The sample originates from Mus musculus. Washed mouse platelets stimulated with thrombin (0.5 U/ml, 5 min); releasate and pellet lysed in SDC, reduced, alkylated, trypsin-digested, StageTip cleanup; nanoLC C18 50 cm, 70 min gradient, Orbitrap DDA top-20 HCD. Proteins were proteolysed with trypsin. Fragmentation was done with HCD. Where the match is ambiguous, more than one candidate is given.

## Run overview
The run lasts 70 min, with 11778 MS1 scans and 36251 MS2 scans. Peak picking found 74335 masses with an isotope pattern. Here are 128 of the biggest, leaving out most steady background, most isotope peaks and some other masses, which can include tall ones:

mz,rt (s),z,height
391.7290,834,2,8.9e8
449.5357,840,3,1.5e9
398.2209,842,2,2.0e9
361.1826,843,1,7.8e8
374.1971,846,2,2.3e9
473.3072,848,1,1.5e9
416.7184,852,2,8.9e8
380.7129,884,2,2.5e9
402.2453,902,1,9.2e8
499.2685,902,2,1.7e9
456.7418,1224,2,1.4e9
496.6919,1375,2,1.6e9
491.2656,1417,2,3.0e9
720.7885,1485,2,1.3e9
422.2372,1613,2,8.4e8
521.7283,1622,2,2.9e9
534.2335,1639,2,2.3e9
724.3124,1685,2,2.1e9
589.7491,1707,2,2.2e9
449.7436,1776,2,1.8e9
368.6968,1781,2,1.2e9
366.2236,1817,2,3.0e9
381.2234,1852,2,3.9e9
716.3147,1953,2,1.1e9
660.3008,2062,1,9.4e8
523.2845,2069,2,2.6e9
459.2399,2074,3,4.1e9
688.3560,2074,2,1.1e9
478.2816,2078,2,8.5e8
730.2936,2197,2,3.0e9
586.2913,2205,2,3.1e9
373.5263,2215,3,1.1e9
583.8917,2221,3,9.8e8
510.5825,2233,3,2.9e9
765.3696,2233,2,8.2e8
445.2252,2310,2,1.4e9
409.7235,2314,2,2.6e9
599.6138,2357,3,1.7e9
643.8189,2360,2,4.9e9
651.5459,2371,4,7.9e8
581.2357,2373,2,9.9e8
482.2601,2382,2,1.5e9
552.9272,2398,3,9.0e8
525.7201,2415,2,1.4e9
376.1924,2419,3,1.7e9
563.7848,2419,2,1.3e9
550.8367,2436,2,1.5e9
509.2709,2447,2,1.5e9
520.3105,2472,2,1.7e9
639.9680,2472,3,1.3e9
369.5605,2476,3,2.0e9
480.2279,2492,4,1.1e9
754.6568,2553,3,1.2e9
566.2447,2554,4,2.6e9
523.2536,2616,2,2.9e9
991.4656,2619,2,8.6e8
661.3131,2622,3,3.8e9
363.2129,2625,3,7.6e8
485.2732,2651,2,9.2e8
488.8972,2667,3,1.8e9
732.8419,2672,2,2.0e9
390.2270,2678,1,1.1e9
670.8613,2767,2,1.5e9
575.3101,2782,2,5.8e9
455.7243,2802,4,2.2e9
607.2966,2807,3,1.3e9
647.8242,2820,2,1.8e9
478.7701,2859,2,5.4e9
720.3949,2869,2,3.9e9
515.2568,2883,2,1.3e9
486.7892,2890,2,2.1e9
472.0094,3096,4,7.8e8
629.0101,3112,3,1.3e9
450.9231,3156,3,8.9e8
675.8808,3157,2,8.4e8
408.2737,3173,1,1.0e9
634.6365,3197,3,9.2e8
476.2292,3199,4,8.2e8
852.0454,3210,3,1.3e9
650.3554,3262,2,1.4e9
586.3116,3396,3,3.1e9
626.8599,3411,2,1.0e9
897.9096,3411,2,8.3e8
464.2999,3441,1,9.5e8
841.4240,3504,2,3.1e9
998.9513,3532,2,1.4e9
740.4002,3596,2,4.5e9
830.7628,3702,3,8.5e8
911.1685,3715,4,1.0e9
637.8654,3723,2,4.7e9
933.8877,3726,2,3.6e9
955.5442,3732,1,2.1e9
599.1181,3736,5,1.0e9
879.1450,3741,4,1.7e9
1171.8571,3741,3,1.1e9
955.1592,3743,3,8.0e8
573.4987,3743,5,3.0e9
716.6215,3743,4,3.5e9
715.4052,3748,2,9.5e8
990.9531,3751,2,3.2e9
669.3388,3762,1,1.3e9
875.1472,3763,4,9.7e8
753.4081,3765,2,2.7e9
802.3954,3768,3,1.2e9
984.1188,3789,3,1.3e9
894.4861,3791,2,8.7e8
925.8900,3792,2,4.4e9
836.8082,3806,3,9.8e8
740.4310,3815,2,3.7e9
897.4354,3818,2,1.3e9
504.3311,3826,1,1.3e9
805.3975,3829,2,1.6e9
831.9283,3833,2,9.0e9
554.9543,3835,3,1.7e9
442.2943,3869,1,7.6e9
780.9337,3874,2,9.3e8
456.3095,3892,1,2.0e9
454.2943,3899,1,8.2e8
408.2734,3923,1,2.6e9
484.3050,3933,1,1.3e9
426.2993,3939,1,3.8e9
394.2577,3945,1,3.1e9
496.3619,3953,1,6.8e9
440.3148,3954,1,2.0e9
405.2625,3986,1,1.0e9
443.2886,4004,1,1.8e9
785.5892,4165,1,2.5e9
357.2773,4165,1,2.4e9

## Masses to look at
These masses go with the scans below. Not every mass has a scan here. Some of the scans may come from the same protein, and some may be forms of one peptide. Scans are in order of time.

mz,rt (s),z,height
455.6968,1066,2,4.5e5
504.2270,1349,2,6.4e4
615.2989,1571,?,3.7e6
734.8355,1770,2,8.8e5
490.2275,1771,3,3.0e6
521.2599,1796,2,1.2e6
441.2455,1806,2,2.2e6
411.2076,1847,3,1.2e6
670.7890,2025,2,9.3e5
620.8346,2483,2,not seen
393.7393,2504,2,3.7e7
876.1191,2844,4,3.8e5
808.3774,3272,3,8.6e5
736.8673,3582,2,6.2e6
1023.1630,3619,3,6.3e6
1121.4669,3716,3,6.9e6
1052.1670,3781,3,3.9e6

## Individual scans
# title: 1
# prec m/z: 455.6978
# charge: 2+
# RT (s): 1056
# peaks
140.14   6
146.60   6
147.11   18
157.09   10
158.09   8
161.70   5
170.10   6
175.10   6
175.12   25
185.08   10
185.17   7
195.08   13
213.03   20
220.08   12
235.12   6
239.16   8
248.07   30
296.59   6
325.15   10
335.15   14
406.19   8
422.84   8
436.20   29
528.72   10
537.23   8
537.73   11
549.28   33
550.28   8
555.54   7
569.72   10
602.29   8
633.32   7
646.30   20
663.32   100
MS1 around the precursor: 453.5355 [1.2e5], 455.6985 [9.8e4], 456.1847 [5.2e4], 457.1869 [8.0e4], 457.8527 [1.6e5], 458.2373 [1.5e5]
Ion assignments:
  158.09 y1-NH3
  175.12 y1
  220.08 a2
  248.07 b2
  335.15 y2
  436.20 y3
  549.28 y4
  646.30 y5-NH3
  663.32 y5
Peptide matches:
1) SC[Carbamidomethyl]NLTC[Carbamidomethyl]R (almost certain, 99%)

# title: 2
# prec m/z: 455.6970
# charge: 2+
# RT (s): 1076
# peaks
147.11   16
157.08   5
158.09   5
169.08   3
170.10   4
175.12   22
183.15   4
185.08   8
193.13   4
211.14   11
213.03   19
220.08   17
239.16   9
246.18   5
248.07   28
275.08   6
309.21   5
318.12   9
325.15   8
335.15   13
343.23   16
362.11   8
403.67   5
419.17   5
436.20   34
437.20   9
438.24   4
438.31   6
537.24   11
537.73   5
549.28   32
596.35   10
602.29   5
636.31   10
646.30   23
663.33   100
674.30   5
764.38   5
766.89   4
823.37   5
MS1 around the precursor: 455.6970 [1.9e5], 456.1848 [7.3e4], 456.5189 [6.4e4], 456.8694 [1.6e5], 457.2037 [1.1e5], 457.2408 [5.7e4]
The same precursor as scan 1 and at about the same time. Shared peaks include that scan's b2, y1, y2, y3, y4 and y5.
Ion assignments:
  158.09 y1-NH3
  175.12 y1
  220.08 a2
  248.07 b2
  275.08 int. C[Carbamidomethyl]N
  318.12 y2-NH3
  335.15 y2
  362.11 b3
  403.67 y6-NH3++
  419.17 y3-NH3
  436.20 y3
  549.28 y4
  646.30 y5-NH3
  663.33 y5
Peptide matches:
1) SC[Carbamidomethyl]NLTC[Carbamidomethyl]R (almost certain, 99%)

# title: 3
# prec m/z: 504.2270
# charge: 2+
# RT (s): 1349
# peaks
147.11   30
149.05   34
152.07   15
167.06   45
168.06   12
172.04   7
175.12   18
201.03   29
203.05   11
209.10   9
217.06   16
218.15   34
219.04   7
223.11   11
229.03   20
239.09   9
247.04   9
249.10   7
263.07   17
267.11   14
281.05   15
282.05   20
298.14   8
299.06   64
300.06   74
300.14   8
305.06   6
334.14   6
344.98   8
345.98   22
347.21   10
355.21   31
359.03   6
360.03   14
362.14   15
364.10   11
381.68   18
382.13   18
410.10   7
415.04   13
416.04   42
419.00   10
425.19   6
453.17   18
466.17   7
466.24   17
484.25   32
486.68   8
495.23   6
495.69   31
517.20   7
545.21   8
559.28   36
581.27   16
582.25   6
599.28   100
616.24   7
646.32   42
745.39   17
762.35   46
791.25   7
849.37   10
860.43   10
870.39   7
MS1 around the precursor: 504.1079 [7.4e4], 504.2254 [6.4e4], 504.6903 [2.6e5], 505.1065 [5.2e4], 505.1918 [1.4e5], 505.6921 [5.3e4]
Ion assignments:
  175.12 y1
  223.11 y4-NH3++
  263.07 b2
  298.14 b3-CH4SO
  334.14 a3
  347.21 y3
  362.14 b3
  495.23 prec-H2O++
  559.28 y5
  646.32 y6
  745.39 y7
Peptide matches:
1) M[Oxidation]DVSPDATR (highly likely, 90%)

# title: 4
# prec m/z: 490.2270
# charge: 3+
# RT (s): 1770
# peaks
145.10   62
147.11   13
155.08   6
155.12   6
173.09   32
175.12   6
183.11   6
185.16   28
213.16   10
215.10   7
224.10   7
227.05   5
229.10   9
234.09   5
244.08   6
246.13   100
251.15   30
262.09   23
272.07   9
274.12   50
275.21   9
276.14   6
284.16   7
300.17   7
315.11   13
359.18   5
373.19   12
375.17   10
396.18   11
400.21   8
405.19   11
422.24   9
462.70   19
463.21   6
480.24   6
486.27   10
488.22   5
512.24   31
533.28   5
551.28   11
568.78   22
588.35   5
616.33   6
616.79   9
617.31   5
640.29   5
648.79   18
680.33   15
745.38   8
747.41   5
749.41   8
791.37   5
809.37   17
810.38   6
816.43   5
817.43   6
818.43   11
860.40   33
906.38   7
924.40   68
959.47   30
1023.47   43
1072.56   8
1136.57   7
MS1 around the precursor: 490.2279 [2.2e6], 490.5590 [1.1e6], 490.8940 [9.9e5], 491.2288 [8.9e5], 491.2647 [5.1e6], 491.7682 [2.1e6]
Ion assignments:
  145.10 a2
  147.11 y1
  155.08 b2-H2O
  173.09 b2
  185.16 int. LV-CO
  213.16 int. LV
  215.10 int. VD
  234.09 int. TC[Carbamidomethyl]-CO
  244.08 int. TC[Carbamidomethyl]-H2O
  246.13 int. C[Carbamidomethyl]L-CO
  262.09 int. TC[Carbamidomethyl]
  274.12 int. C[Carbamidomethyl]L
  275.21 y2
  276.14 int. M[Oxidation]K
  315.11 b3-H2O
  373.19 y6-CH4SO++
  396.18 y6-H2O++
  405.19 y6++
  422.24 y3
  462.70 y7++
  480.24 y8-CH4SO++
  488.22 int. C[Carbamidomethyl]LVD
  512.24 y8++
  533.28 y4-H2O
  551.28 y4
  568.78 y9++
  616.33 y5-CH4SO
  616.79 y10-CH4SO++
  648.79 y10++
  680.33 y5
  745.38 y6-CH4SO
  809.37 y6
  860.40 y7-CH4SO
  906.38 y7-H2O
  924.40 y7
  959.47 y8-CH4SO
  1023.47 y8
Peptide matches:
1) ATC[Carbamidomethyl]LVDEEEM[Oxidation]KK (almost certain, 99%)

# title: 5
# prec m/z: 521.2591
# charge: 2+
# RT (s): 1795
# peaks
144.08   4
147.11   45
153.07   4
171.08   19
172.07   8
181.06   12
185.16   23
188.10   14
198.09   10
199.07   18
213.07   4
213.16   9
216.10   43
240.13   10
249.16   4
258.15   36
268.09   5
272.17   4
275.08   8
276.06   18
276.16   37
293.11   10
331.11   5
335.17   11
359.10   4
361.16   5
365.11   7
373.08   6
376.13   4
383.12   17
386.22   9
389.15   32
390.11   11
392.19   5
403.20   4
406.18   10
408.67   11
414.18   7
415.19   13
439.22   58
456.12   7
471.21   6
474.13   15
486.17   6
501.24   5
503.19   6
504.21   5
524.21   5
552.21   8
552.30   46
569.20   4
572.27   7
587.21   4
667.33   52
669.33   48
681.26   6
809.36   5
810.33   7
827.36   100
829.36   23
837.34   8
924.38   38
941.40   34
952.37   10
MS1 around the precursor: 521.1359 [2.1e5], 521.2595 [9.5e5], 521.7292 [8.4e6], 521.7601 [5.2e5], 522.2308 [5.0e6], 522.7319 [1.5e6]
Ion assignments:
  185.16 a2
  213.16 b2
  272.17 y2
  335.17 y6++
  386.22 y3
  406.18 y7-H2O++
  415.19 y7++
  501.24 y4
  572.27 y5
  669.33 y6
  829.36 y7
Peptide matches:
1) LVC[Carbamidomethyl]PADNPR (almost certain, 99%)
Another precursor seems to contribute: TNC[Carbamidomethyl]DLYEK, 2+, precursor 521.73. Ions: y1 147.11, b2 216.10, y2 276.16, b3 376.13, y3 439.22, y4 552.30, y5 667.33, y6 827.36, y7 941.40

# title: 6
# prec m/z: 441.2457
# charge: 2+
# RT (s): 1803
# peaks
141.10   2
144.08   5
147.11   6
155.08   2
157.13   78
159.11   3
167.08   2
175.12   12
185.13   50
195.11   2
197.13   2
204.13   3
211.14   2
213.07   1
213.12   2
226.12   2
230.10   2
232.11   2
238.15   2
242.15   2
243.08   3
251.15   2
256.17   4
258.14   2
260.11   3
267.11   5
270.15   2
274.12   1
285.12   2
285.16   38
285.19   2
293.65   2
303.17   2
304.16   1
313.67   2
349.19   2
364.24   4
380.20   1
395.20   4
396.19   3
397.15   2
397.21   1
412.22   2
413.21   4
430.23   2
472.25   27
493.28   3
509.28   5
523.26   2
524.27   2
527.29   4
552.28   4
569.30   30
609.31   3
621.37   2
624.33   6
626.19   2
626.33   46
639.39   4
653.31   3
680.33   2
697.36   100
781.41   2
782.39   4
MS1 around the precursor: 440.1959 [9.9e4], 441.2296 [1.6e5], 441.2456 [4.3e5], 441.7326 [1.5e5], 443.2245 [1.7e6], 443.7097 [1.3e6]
Ion assignments:
  155.08 int. GP
  157.13 a2
  175.12 y1
  185.13 b2
  195.11 int. PP
  226.12 int. AGP
  238.15 b3-H2O
  242.15 int. LAG
  256.17 b3
  285.16 y5++
  304.16 y2
  313.67 y6++
  349.19 y7++
  397.21 y8-NH3++
  472.25 y4
  552.28 y5-NH3
  569.30 y5
  609.31 y6-NH3
  626.33 y6
  680.33 y7-NH3
  697.36 y7
Peptide matches:
1) ALAGPPAER (almost certain, 99%)

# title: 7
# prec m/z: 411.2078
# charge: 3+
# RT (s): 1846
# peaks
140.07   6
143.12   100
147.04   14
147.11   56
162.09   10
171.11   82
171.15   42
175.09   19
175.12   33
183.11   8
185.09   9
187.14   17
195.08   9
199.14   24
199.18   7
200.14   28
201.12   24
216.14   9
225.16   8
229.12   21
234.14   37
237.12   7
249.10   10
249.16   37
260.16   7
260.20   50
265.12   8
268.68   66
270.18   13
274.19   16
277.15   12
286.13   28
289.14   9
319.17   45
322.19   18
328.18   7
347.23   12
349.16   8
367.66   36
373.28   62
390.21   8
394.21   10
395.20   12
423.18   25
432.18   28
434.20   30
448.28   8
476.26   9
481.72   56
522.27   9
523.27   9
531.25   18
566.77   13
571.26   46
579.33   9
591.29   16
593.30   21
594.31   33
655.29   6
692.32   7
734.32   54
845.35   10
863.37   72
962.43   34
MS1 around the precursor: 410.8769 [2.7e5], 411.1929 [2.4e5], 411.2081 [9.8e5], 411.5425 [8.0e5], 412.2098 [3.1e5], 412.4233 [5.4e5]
Ion assignments:
  143.12 a2
  171.11 b2
  171.15 int. VV-CO
  175.12 y1
  199.14 int. VV
  201.12 int. VE-CO
  229.12 int. VE
  270.18 b3
  286.13 y5++
  319.17 y3
  328.18 int. VVE
  367.66 y6++
  423.18 y7-H2O++
  432.18 y7++
  434.20 y4
  481.72 y8++
  531.25 y9++
  566.77 y10++
  571.26 y5
  734.32 y6
  845.35 y7-H2O
  863.37 y7
  962.43 y8
Peptide matches:
1) VAVVEYHDGSR (almost certain, 99%)

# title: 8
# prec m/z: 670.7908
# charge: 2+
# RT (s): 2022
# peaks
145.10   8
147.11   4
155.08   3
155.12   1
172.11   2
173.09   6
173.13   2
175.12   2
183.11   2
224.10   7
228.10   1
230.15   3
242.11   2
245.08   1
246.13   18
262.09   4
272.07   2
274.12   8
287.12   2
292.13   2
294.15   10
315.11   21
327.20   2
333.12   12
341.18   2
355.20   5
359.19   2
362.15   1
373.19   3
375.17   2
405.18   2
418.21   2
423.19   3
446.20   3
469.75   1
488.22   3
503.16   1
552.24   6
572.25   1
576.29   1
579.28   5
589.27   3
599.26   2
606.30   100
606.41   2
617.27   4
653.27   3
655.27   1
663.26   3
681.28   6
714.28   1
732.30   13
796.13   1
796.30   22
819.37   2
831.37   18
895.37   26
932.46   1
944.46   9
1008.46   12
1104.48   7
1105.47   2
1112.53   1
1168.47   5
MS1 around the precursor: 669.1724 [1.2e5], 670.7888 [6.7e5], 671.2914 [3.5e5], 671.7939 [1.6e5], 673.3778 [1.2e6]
Compared with scan 4, the neutral mass is about 128.09 Da lighter. Recurring here: that scan's b2 and y1. Shifted by that mass: that scan's y3 to 294.15 (y2 here), y4 to 423.19 (y3 here), y5 to 552.24 (y4 here), y6 to 681.28 (y5 here), y7 to 796.30 (y6 here).
Ion assignments:
  145.10 a2
  147.11 y1
  155.08 b2-H2O
  173.09 b2
  230.15 y2-CH4SO
  294.15 y2
  315.11 b3-H2O
  333.12 b3
  359.19 y3-CH4SO
  373.19 int. C[Carbamidomethyl]LV
  375.17 int. TC[Carbamidomethyl]L
  405.18 y3-H2O
  423.19 y3
  446.20 b4
  503.16 int. DEEE
  552.24 y4
  663.26 y5-H2O
  681.28 y5
  732.30 y6-CH4SO
  796.30 y6
  831.37 y7-CH4SO
  895.37 y7
  944.46 y8-CH4SO
  1008.46 y8
  1104.48 y9-CH4SO
Peptide matches:
1) ATC[Carbamidomethyl]LVDEEEM[Oxidation]K (almost certain, 99%)

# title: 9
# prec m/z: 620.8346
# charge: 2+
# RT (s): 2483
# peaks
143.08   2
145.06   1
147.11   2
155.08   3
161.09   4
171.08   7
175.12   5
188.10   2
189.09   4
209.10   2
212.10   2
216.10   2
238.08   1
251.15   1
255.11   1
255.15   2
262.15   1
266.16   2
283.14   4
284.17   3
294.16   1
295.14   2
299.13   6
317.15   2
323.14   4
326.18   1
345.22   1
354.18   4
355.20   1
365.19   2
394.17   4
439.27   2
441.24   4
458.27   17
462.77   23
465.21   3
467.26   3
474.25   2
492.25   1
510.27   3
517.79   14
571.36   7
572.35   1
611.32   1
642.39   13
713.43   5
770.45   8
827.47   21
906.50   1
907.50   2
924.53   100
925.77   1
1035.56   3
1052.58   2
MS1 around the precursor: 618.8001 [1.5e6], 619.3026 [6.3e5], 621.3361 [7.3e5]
Ion assignments:
  143.08 int. AA
  155.08 int. PG
  161.09 a2
  171.08 b2-H2O
  175.12 y1
  188.10 int. SQ-CO
  189.09 b2
  212.10 int. PGG
  216.10 int. SQ
  283.14 int. QPG
  299.13 b3-H2O
  317.15 b3
  345.22 y3
  354.18 int. PGGAA
  441.24 y4-NH3
  458.27 y4
  462.77 y10++
  467.26 int. PGGAAL
  571.36 y5
  642.39 y6
  713.43 y7
  770.45 y8
  827.47 y9
  907.50 y10-NH3
  924.53 y10
  1035.56 y11-NH3
  1052.58 y11
Peptide matches:
1) TSQPGGAALP[Oxidation]GLR (highly likely, 90%)

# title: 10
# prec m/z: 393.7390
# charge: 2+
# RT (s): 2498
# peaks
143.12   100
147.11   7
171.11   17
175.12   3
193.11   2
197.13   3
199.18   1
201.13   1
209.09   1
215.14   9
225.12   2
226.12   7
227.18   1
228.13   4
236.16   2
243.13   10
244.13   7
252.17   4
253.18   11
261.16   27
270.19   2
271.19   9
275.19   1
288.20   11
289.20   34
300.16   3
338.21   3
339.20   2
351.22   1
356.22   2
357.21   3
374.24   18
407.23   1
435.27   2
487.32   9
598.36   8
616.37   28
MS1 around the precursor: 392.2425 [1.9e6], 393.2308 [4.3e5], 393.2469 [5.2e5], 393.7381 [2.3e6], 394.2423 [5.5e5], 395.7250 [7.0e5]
Ion assignments:
  143.12 a2
  147.11 y1
  171.11 b2
  199.18 int. IL-CO
  215.14 int. IE-CO
  225.12 int. IE-H2O
  227.18 int. IL
  228.13 int. LN
  243.13 int. IE
  244.13 y2-NH3
  261.16 y2
  300.16 b3
  356.22 y6-H2O++
  357.21 y3-NH3
  374.24 y3
  487.32 y4
  598.36 y5-H2O
  616.37 y5
Peptide matches:
1) GIEILNK (highly likely, 85%)

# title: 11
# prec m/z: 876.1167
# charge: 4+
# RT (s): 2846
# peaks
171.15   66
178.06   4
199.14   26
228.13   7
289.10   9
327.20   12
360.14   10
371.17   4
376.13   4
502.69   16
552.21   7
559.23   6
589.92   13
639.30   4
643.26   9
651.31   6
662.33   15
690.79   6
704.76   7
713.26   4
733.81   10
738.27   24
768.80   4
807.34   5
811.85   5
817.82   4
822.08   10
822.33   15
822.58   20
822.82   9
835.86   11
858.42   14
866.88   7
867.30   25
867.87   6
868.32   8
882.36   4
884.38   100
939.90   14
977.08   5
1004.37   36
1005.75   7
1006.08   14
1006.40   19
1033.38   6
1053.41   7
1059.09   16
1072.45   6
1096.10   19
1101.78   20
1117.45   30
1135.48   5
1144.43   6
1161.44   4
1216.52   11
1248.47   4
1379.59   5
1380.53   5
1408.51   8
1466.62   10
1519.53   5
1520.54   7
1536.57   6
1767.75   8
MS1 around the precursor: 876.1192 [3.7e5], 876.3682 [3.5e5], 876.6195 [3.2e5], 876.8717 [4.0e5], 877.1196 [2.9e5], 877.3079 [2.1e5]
Ion assignments:
  171.15 a2
  199.14 b2
  228.13 int. VQ
  289.10 int. QC[Carbamidomethyl]
  327.20 b3
  376.13 int. QC[Carbamidomethyl]S
  502.69 y8++
  559.23 y9++
  589.92 y15+++
  651.31 int. PGFSYV
  733.81 y12++
  738.27 y6
  807.34 y13++
  835.86 y14++
  858.42 b7
  867.30 y7
  884.38 y15++
  939.90 y16-NH3++
  1004.37 y8
  1005.75 y25+++
  1006.08 y25+++ 13C
  1053.41 b18-NH3++
  1059.09 y26+++
  1101.78 y27+++
  1117.45 y9
  1216.52 y10
  1379.59 y11
  1466.62 y12
  1767.75 y15
Peptide matches:
1) VVQC[Carbamidomethyl]SQRPC[Carbamidomethyl]EDSC[Carbamidomethyl]QPGFSYVLHEGEC[Carbamidomethyl]C[Carbamidomethyl]GR (almost certain, 99%)

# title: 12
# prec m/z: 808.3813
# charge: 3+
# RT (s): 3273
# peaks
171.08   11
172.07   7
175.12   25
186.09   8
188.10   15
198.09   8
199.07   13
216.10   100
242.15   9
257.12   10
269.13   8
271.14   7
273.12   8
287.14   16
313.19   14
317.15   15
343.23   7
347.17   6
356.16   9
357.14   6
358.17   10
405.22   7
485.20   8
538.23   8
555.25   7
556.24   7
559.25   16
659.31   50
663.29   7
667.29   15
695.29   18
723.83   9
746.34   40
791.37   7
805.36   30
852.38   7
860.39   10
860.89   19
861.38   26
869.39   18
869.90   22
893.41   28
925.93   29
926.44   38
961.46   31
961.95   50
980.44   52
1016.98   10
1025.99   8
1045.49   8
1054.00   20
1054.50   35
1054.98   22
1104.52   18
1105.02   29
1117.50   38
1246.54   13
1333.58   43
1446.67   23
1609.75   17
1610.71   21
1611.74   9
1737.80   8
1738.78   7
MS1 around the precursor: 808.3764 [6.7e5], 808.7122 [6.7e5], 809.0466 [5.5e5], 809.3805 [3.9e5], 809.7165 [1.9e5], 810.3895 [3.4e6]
Ion assignments:
  175.12 y1
  186.09 int. GQ
  188.10 a2
  198.09 b2-H2O
  199.07 b2-NH3
  216.10 b2
  242.15 int. LQ
  257.12 int. GQA
  269.13 int. TGQ-H2O
  273.12 y2-NH3
  287.14 int. TGQ
  313.19 int. QAL
  317.15 b3
  347.17 y3
  356.16 b4-H2O
  357.14 b4-NH3
  358.17 int. TGQA
  405.22 int. LQY
  485.20 b5-NH3
  555.25 b6-H2O
  556.24 b6-NH3
  559.25 y10++
  659.31 y6
  667.29 y12++
  723.83 y13++
  746.34 y7
  805.36 y14++
  860.39 y15-H2O++
  860.89 y15-NH3++
  861.38 y15-NH3++ 13C
  869.39 y15++
  869.90 y15++ 13C
  893.41 y8
  925.93 y16++
  926.44 y16++ 13C
  961.46 y17++
  961.95 y17++ 13C
  980.44 y9
  1016.98 y18-NH3++
  1045.49 y19-NH3++
  1054.00 y19++
  1054.50 y19++ 13C
  1104.52 y20++
  1105.02 y20++ 13C
  1117.50 y10
  1246.54 y11
  1333.58 y12
  1446.67 y13
  1609.75 y14
  1737.80 y15
Peptide matches:
1) TNTGQALQYLSEHSFSPSQGDR (almost certain, 99%)

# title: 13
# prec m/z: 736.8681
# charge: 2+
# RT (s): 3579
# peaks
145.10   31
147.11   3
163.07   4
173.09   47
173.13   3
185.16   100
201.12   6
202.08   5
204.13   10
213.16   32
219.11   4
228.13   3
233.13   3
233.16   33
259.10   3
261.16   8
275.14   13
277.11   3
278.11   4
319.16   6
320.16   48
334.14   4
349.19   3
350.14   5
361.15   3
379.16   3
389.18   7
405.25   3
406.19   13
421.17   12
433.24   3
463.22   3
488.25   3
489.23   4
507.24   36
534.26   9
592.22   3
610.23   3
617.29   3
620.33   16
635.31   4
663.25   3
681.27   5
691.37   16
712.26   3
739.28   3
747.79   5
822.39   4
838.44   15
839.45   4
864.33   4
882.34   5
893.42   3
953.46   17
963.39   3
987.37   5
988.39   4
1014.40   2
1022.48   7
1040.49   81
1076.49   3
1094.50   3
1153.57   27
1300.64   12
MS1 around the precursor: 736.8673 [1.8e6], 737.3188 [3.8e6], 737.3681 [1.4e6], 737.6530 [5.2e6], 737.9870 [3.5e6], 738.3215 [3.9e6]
Ion assignments:
  145.10 a2
  147.11 y1
  173.09 b2
  173.13 int. IS-CO
  201.12 int. IS
  204.13 y2
  219.11 int. AF
  233.16 int. FI-CO
  261.16 int. FI
  319.16 y3
  320.16 b3
  334.14 int. DFA
  350.14 int. SDF
  405.25 a4
  406.19 y4
  421.17 int. SDFA
  433.24 b4
  463.22 int. FISD
  489.23 y5-H2O
  507.24 y5
  617.29 b6-H2O
  620.33 y6
  635.31 b6
  691.37 y7
  838.44 y8
  953.46 y9
  1022.48 y10-H2O
  1040.49 y10
  1153.57 y11
  1300.64 y12
Peptide matches:
1) TAFISDFAITSDGK (almost certain, 99%)

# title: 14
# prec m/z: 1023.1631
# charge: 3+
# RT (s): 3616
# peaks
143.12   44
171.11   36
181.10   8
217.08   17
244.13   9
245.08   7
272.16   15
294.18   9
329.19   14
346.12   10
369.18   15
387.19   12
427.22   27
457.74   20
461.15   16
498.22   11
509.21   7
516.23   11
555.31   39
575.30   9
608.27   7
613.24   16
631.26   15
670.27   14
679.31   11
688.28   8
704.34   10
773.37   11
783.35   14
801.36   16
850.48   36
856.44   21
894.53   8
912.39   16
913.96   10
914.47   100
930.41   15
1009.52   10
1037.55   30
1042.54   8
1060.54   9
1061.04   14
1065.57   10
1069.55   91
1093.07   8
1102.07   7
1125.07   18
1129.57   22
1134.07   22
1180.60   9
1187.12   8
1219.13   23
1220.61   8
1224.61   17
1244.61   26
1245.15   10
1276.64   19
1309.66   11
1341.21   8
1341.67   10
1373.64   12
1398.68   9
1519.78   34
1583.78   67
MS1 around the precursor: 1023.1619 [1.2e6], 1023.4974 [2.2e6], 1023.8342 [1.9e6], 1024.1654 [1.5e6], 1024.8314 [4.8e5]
Ion assignments:
  143.12 a2
  171.11 b2
  217.08 int. TD
  244.13 int. DK
  245.08 int. DE
  272.16 b3
  329.19 y3
  346.12 int. TDE
  369.18 b4-H2O
  387.19 b4
  427.22 int. PTID
  457.74 y8++
  461.15 int. TDED
  498.22 b5-H2O
  516.23 b5
  555.31 int. PTIDK
  575.30 y5
  613.24 b6-H2O
  631.26 b6
  670.27 b7-H2O
  688.28 b7
  704.34 y6
  773.37 a8
  783.35 b8-H2O
  801.36 b8
  850.48 y8-CH4SO
  856.44 y15++
  912.39 b9-H2O
  913.96 y16++
  914.47 y8
  930.41 b9
  1037.55 y19-CH4SO++
  1042.54 y9
  1060.54 y19-H2O++
  1061.04 y19-NH3++
  1065.57 y10-CH4SO
  1069.55 y19++
  1102.07 y20-CH4SO++
  1125.07 y20-H2O++
  1129.57 y10
  1134.07 y20++
  1180.60 y11-CH4SO
  1187.12 y22-CH4SO++
  1219.13 y22++
  1244.61 y11
  1276.64 y23++
  1373.64 y12
  1519.78 y14-CH4SO
  1583.78 y14
Peptide matches:
1) GLTDEDGLEPTIDKPLEDSQPLEM[Oxidation]VGPR (almost certain, 99%)

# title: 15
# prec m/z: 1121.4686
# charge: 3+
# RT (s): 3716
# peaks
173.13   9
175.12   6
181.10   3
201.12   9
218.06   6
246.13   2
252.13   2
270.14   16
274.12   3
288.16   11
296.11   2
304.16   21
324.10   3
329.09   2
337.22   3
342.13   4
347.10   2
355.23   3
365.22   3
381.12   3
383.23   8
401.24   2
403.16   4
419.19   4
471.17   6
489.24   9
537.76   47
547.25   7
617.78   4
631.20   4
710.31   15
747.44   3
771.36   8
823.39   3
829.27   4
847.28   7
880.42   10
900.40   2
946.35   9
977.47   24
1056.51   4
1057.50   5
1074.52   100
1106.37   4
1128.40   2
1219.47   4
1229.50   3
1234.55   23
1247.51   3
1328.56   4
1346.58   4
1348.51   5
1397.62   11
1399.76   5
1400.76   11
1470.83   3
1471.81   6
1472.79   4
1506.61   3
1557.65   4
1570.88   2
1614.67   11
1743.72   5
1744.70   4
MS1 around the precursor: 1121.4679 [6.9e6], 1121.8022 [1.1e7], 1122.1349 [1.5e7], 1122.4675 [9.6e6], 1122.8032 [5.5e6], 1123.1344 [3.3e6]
Ion assignments:
  173.13 a2
  175.12 y1
  201.12 b2
  218.06 int. GC[Carbamidomethyl]
  246.13 int. C[Carbamidomethyl]L-CO
  252.13 int. PPG
  270.14 b3-H2O
  274.12 int. C[Carbamidomethyl]L
  288.16 b3
  296.11 int. C[Carbamidomethyl]Y-CO
  304.16 y2
  324.10 int. C[Carbamidomethyl]Y
  329.09 int. EGC[Carbamidomethyl]-H2O
  342.13 int. PDE
  347.10 int. EGC[Carbamidomethyl]
  365.22 int. PPGL
  381.12 int. GC[Carbamidomethyl]Y
  383.23 b4-H2O
  401.24 b4
  403.16 int. C[Carbamidomethyl]LE
  419.19 y3
  471.17 int. PDEE
  489.24 y8++
  537.76 y9++
  547.25 y4
  617.78 y10++
  631.20 int. PDEEC[Carbamidomethyl]
  710.31 y5
  823.39 y6
  880.42 y7
  977.47 y8
  1056.51 y9-H2O
  1057.50 y9-NH3
  1074.52 y9
  1229.50 b11-H2O
  1234.55 y10
  1247.51 b11
  1328.56 b12-H2O
  1346.58 b12
  1397.62 y11
  1506.61 b13
  1557.65 y12
  1614.67 y13
  1743.72 y14
Peptide matches:
1) SLSLPDEEC[Carbamidomethyl]SEVC[Carbamidomethyl]LEGC[Carbamidomethyl]YC[Carbamidomethyl]PPGLYQDER (almost certain, 99%)

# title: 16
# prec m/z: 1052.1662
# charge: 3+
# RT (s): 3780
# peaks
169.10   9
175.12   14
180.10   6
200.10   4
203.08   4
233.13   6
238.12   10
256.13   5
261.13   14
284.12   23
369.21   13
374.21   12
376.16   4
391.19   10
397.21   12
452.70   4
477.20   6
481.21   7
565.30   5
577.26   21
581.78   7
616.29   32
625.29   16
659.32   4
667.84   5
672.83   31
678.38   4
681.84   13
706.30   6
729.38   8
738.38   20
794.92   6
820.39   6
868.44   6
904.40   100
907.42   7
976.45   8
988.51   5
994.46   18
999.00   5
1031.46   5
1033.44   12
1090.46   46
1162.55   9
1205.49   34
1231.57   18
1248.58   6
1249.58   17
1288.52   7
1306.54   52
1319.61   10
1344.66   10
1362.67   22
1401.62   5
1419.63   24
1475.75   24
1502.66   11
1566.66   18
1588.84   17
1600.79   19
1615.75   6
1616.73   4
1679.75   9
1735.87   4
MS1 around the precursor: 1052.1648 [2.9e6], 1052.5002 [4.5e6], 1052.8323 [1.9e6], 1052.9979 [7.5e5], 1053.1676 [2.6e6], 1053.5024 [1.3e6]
Ion assignments:
  169.10 int. PA
  175.12 y1
  200.10 b2
  233.13 int. IM[Oxidation]-CO
  238.12 int. SPA-H2O
  256.13 int. SPA
  261.13 int. IM[Oxidation]
  284.12 int. GEP
  369.21 int. PASI
  374.21 int. LIM[Oxidation]
  391.19 y3
  452.70 y8++
  477.20 int. M[Oxidation]LTD
  481.21 b5
  577.26 y5
  581.78 b12++
  616.29 b13-H2O++
  625.29 b13++
  672.83 b14-H2O++
  681.84 b14++
  706.30 y6
  729.38 b15-H2O++
  738.38 b15++
  794.92 b16++
  820.39 b8
  868.44 b17++
  904.40 y8
  907.42 b9
  976.45 b10-H2O
  994.46 b10
  1033.44 y9
  1090.46 y10
  1162.55 b12
  1205.49 y11
  1231.57 b13-H2O
  1249.58 b13
  1288.52 y12-H2O
  1306.54 y12
  1344.66 b14-H2O
  1362.67 b14
  1401.62 y13-H2O
  1419.63 y13
  1475.75 b15
  1502.66 y14-CH4SO
  1566.66 y14
  1588.84 b16
  1615.75 y15-CH4SO
  1679.75 y15
  1735.87 b17
Peptide matches:
1) AQGSHPELSSPASILIM[Oxidation]LTDGEPTEGETDR (almost certain, 99%)

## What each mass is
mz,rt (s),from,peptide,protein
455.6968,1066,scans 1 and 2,SC[Carbamidomethyl]NLTC[Carbamidomethyl]R,Vwf
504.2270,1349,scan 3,M[Oxidation]DVSPDATR,Vwf
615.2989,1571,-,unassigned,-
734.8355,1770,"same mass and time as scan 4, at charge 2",ATC[Carbamidomethyl]LVDEEEM[Oxidation]KK,Itih1
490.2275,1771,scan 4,ATC[Carbamidomethyl]LVDEEEM[Oxidation]KK,Itih1
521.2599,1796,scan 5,LVC[Carbamidomethyl]PADNPR,Vwf
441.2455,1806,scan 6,ALAGPPAER,Ltbp1
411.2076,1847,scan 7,VAVVEYHDGSR,Vwf
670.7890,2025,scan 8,ATC[Carbamidomethyl]LVDEEEM[Oxidation]K,Itih1
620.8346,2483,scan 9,TSQPGGAALP[Oxidation]GLR,Ltbp1
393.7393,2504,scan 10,GIEILNK,Itih1
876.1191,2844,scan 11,VVQC[Carbamidomethyl]SQRPC[Carbamidomethyl]EDSC[Carbamidomethyl]QPGFSYVLHEGEC[Carbamidomethyl]C[Carbamidomethyl]GR,Vwf
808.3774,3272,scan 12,TNTGQALQYLSEHSFSPSQGDR,Vwf
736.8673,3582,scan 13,TAFISDFAITSDGK,Itih1
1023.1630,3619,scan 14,GLTDEDGLEPTIDKPLEDSQPLEM[Oxidation]VGPR,Itih1
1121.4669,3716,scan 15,SLSLPDEEC[Carbamidomethyl]SEVC[Carbamidomethyl]LEGC[Carbamidomethyl]YC[Carbamidomethyl]PPGLYQDER,Vwf
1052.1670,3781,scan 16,AQGSHPELSSPASILIM[Oxidation]LTDGEPTEGETDR,Itih1

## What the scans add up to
- Scans 1, 2, 3, 5, 7, 11, 12 and 15: 7 peptides of von Willebrand factor (Vwf, Q8CIZ8). These scans cover residues 664-698, 774-782, 1316-1326, 1528-1536, 1576-1597 and 2465-2493 of its 2813 residues.
- Scans 4, 8, 10, 13, 14 and 16: 6 peptides of Inter-alpha-trypsin inhibitor heavy chain H1 (Itih1, Q61702). These scans cover residues 91-104, 374-410, 535-546 and 610-637 of its 907 residues.
- Scans 6 and 9: 2 peptides of Latent-transforming growth factor beta-binding protein 1 (Ltbp1, Q8CG19). These scans cover residues 71-79 and 83-95 of its 1712 residues.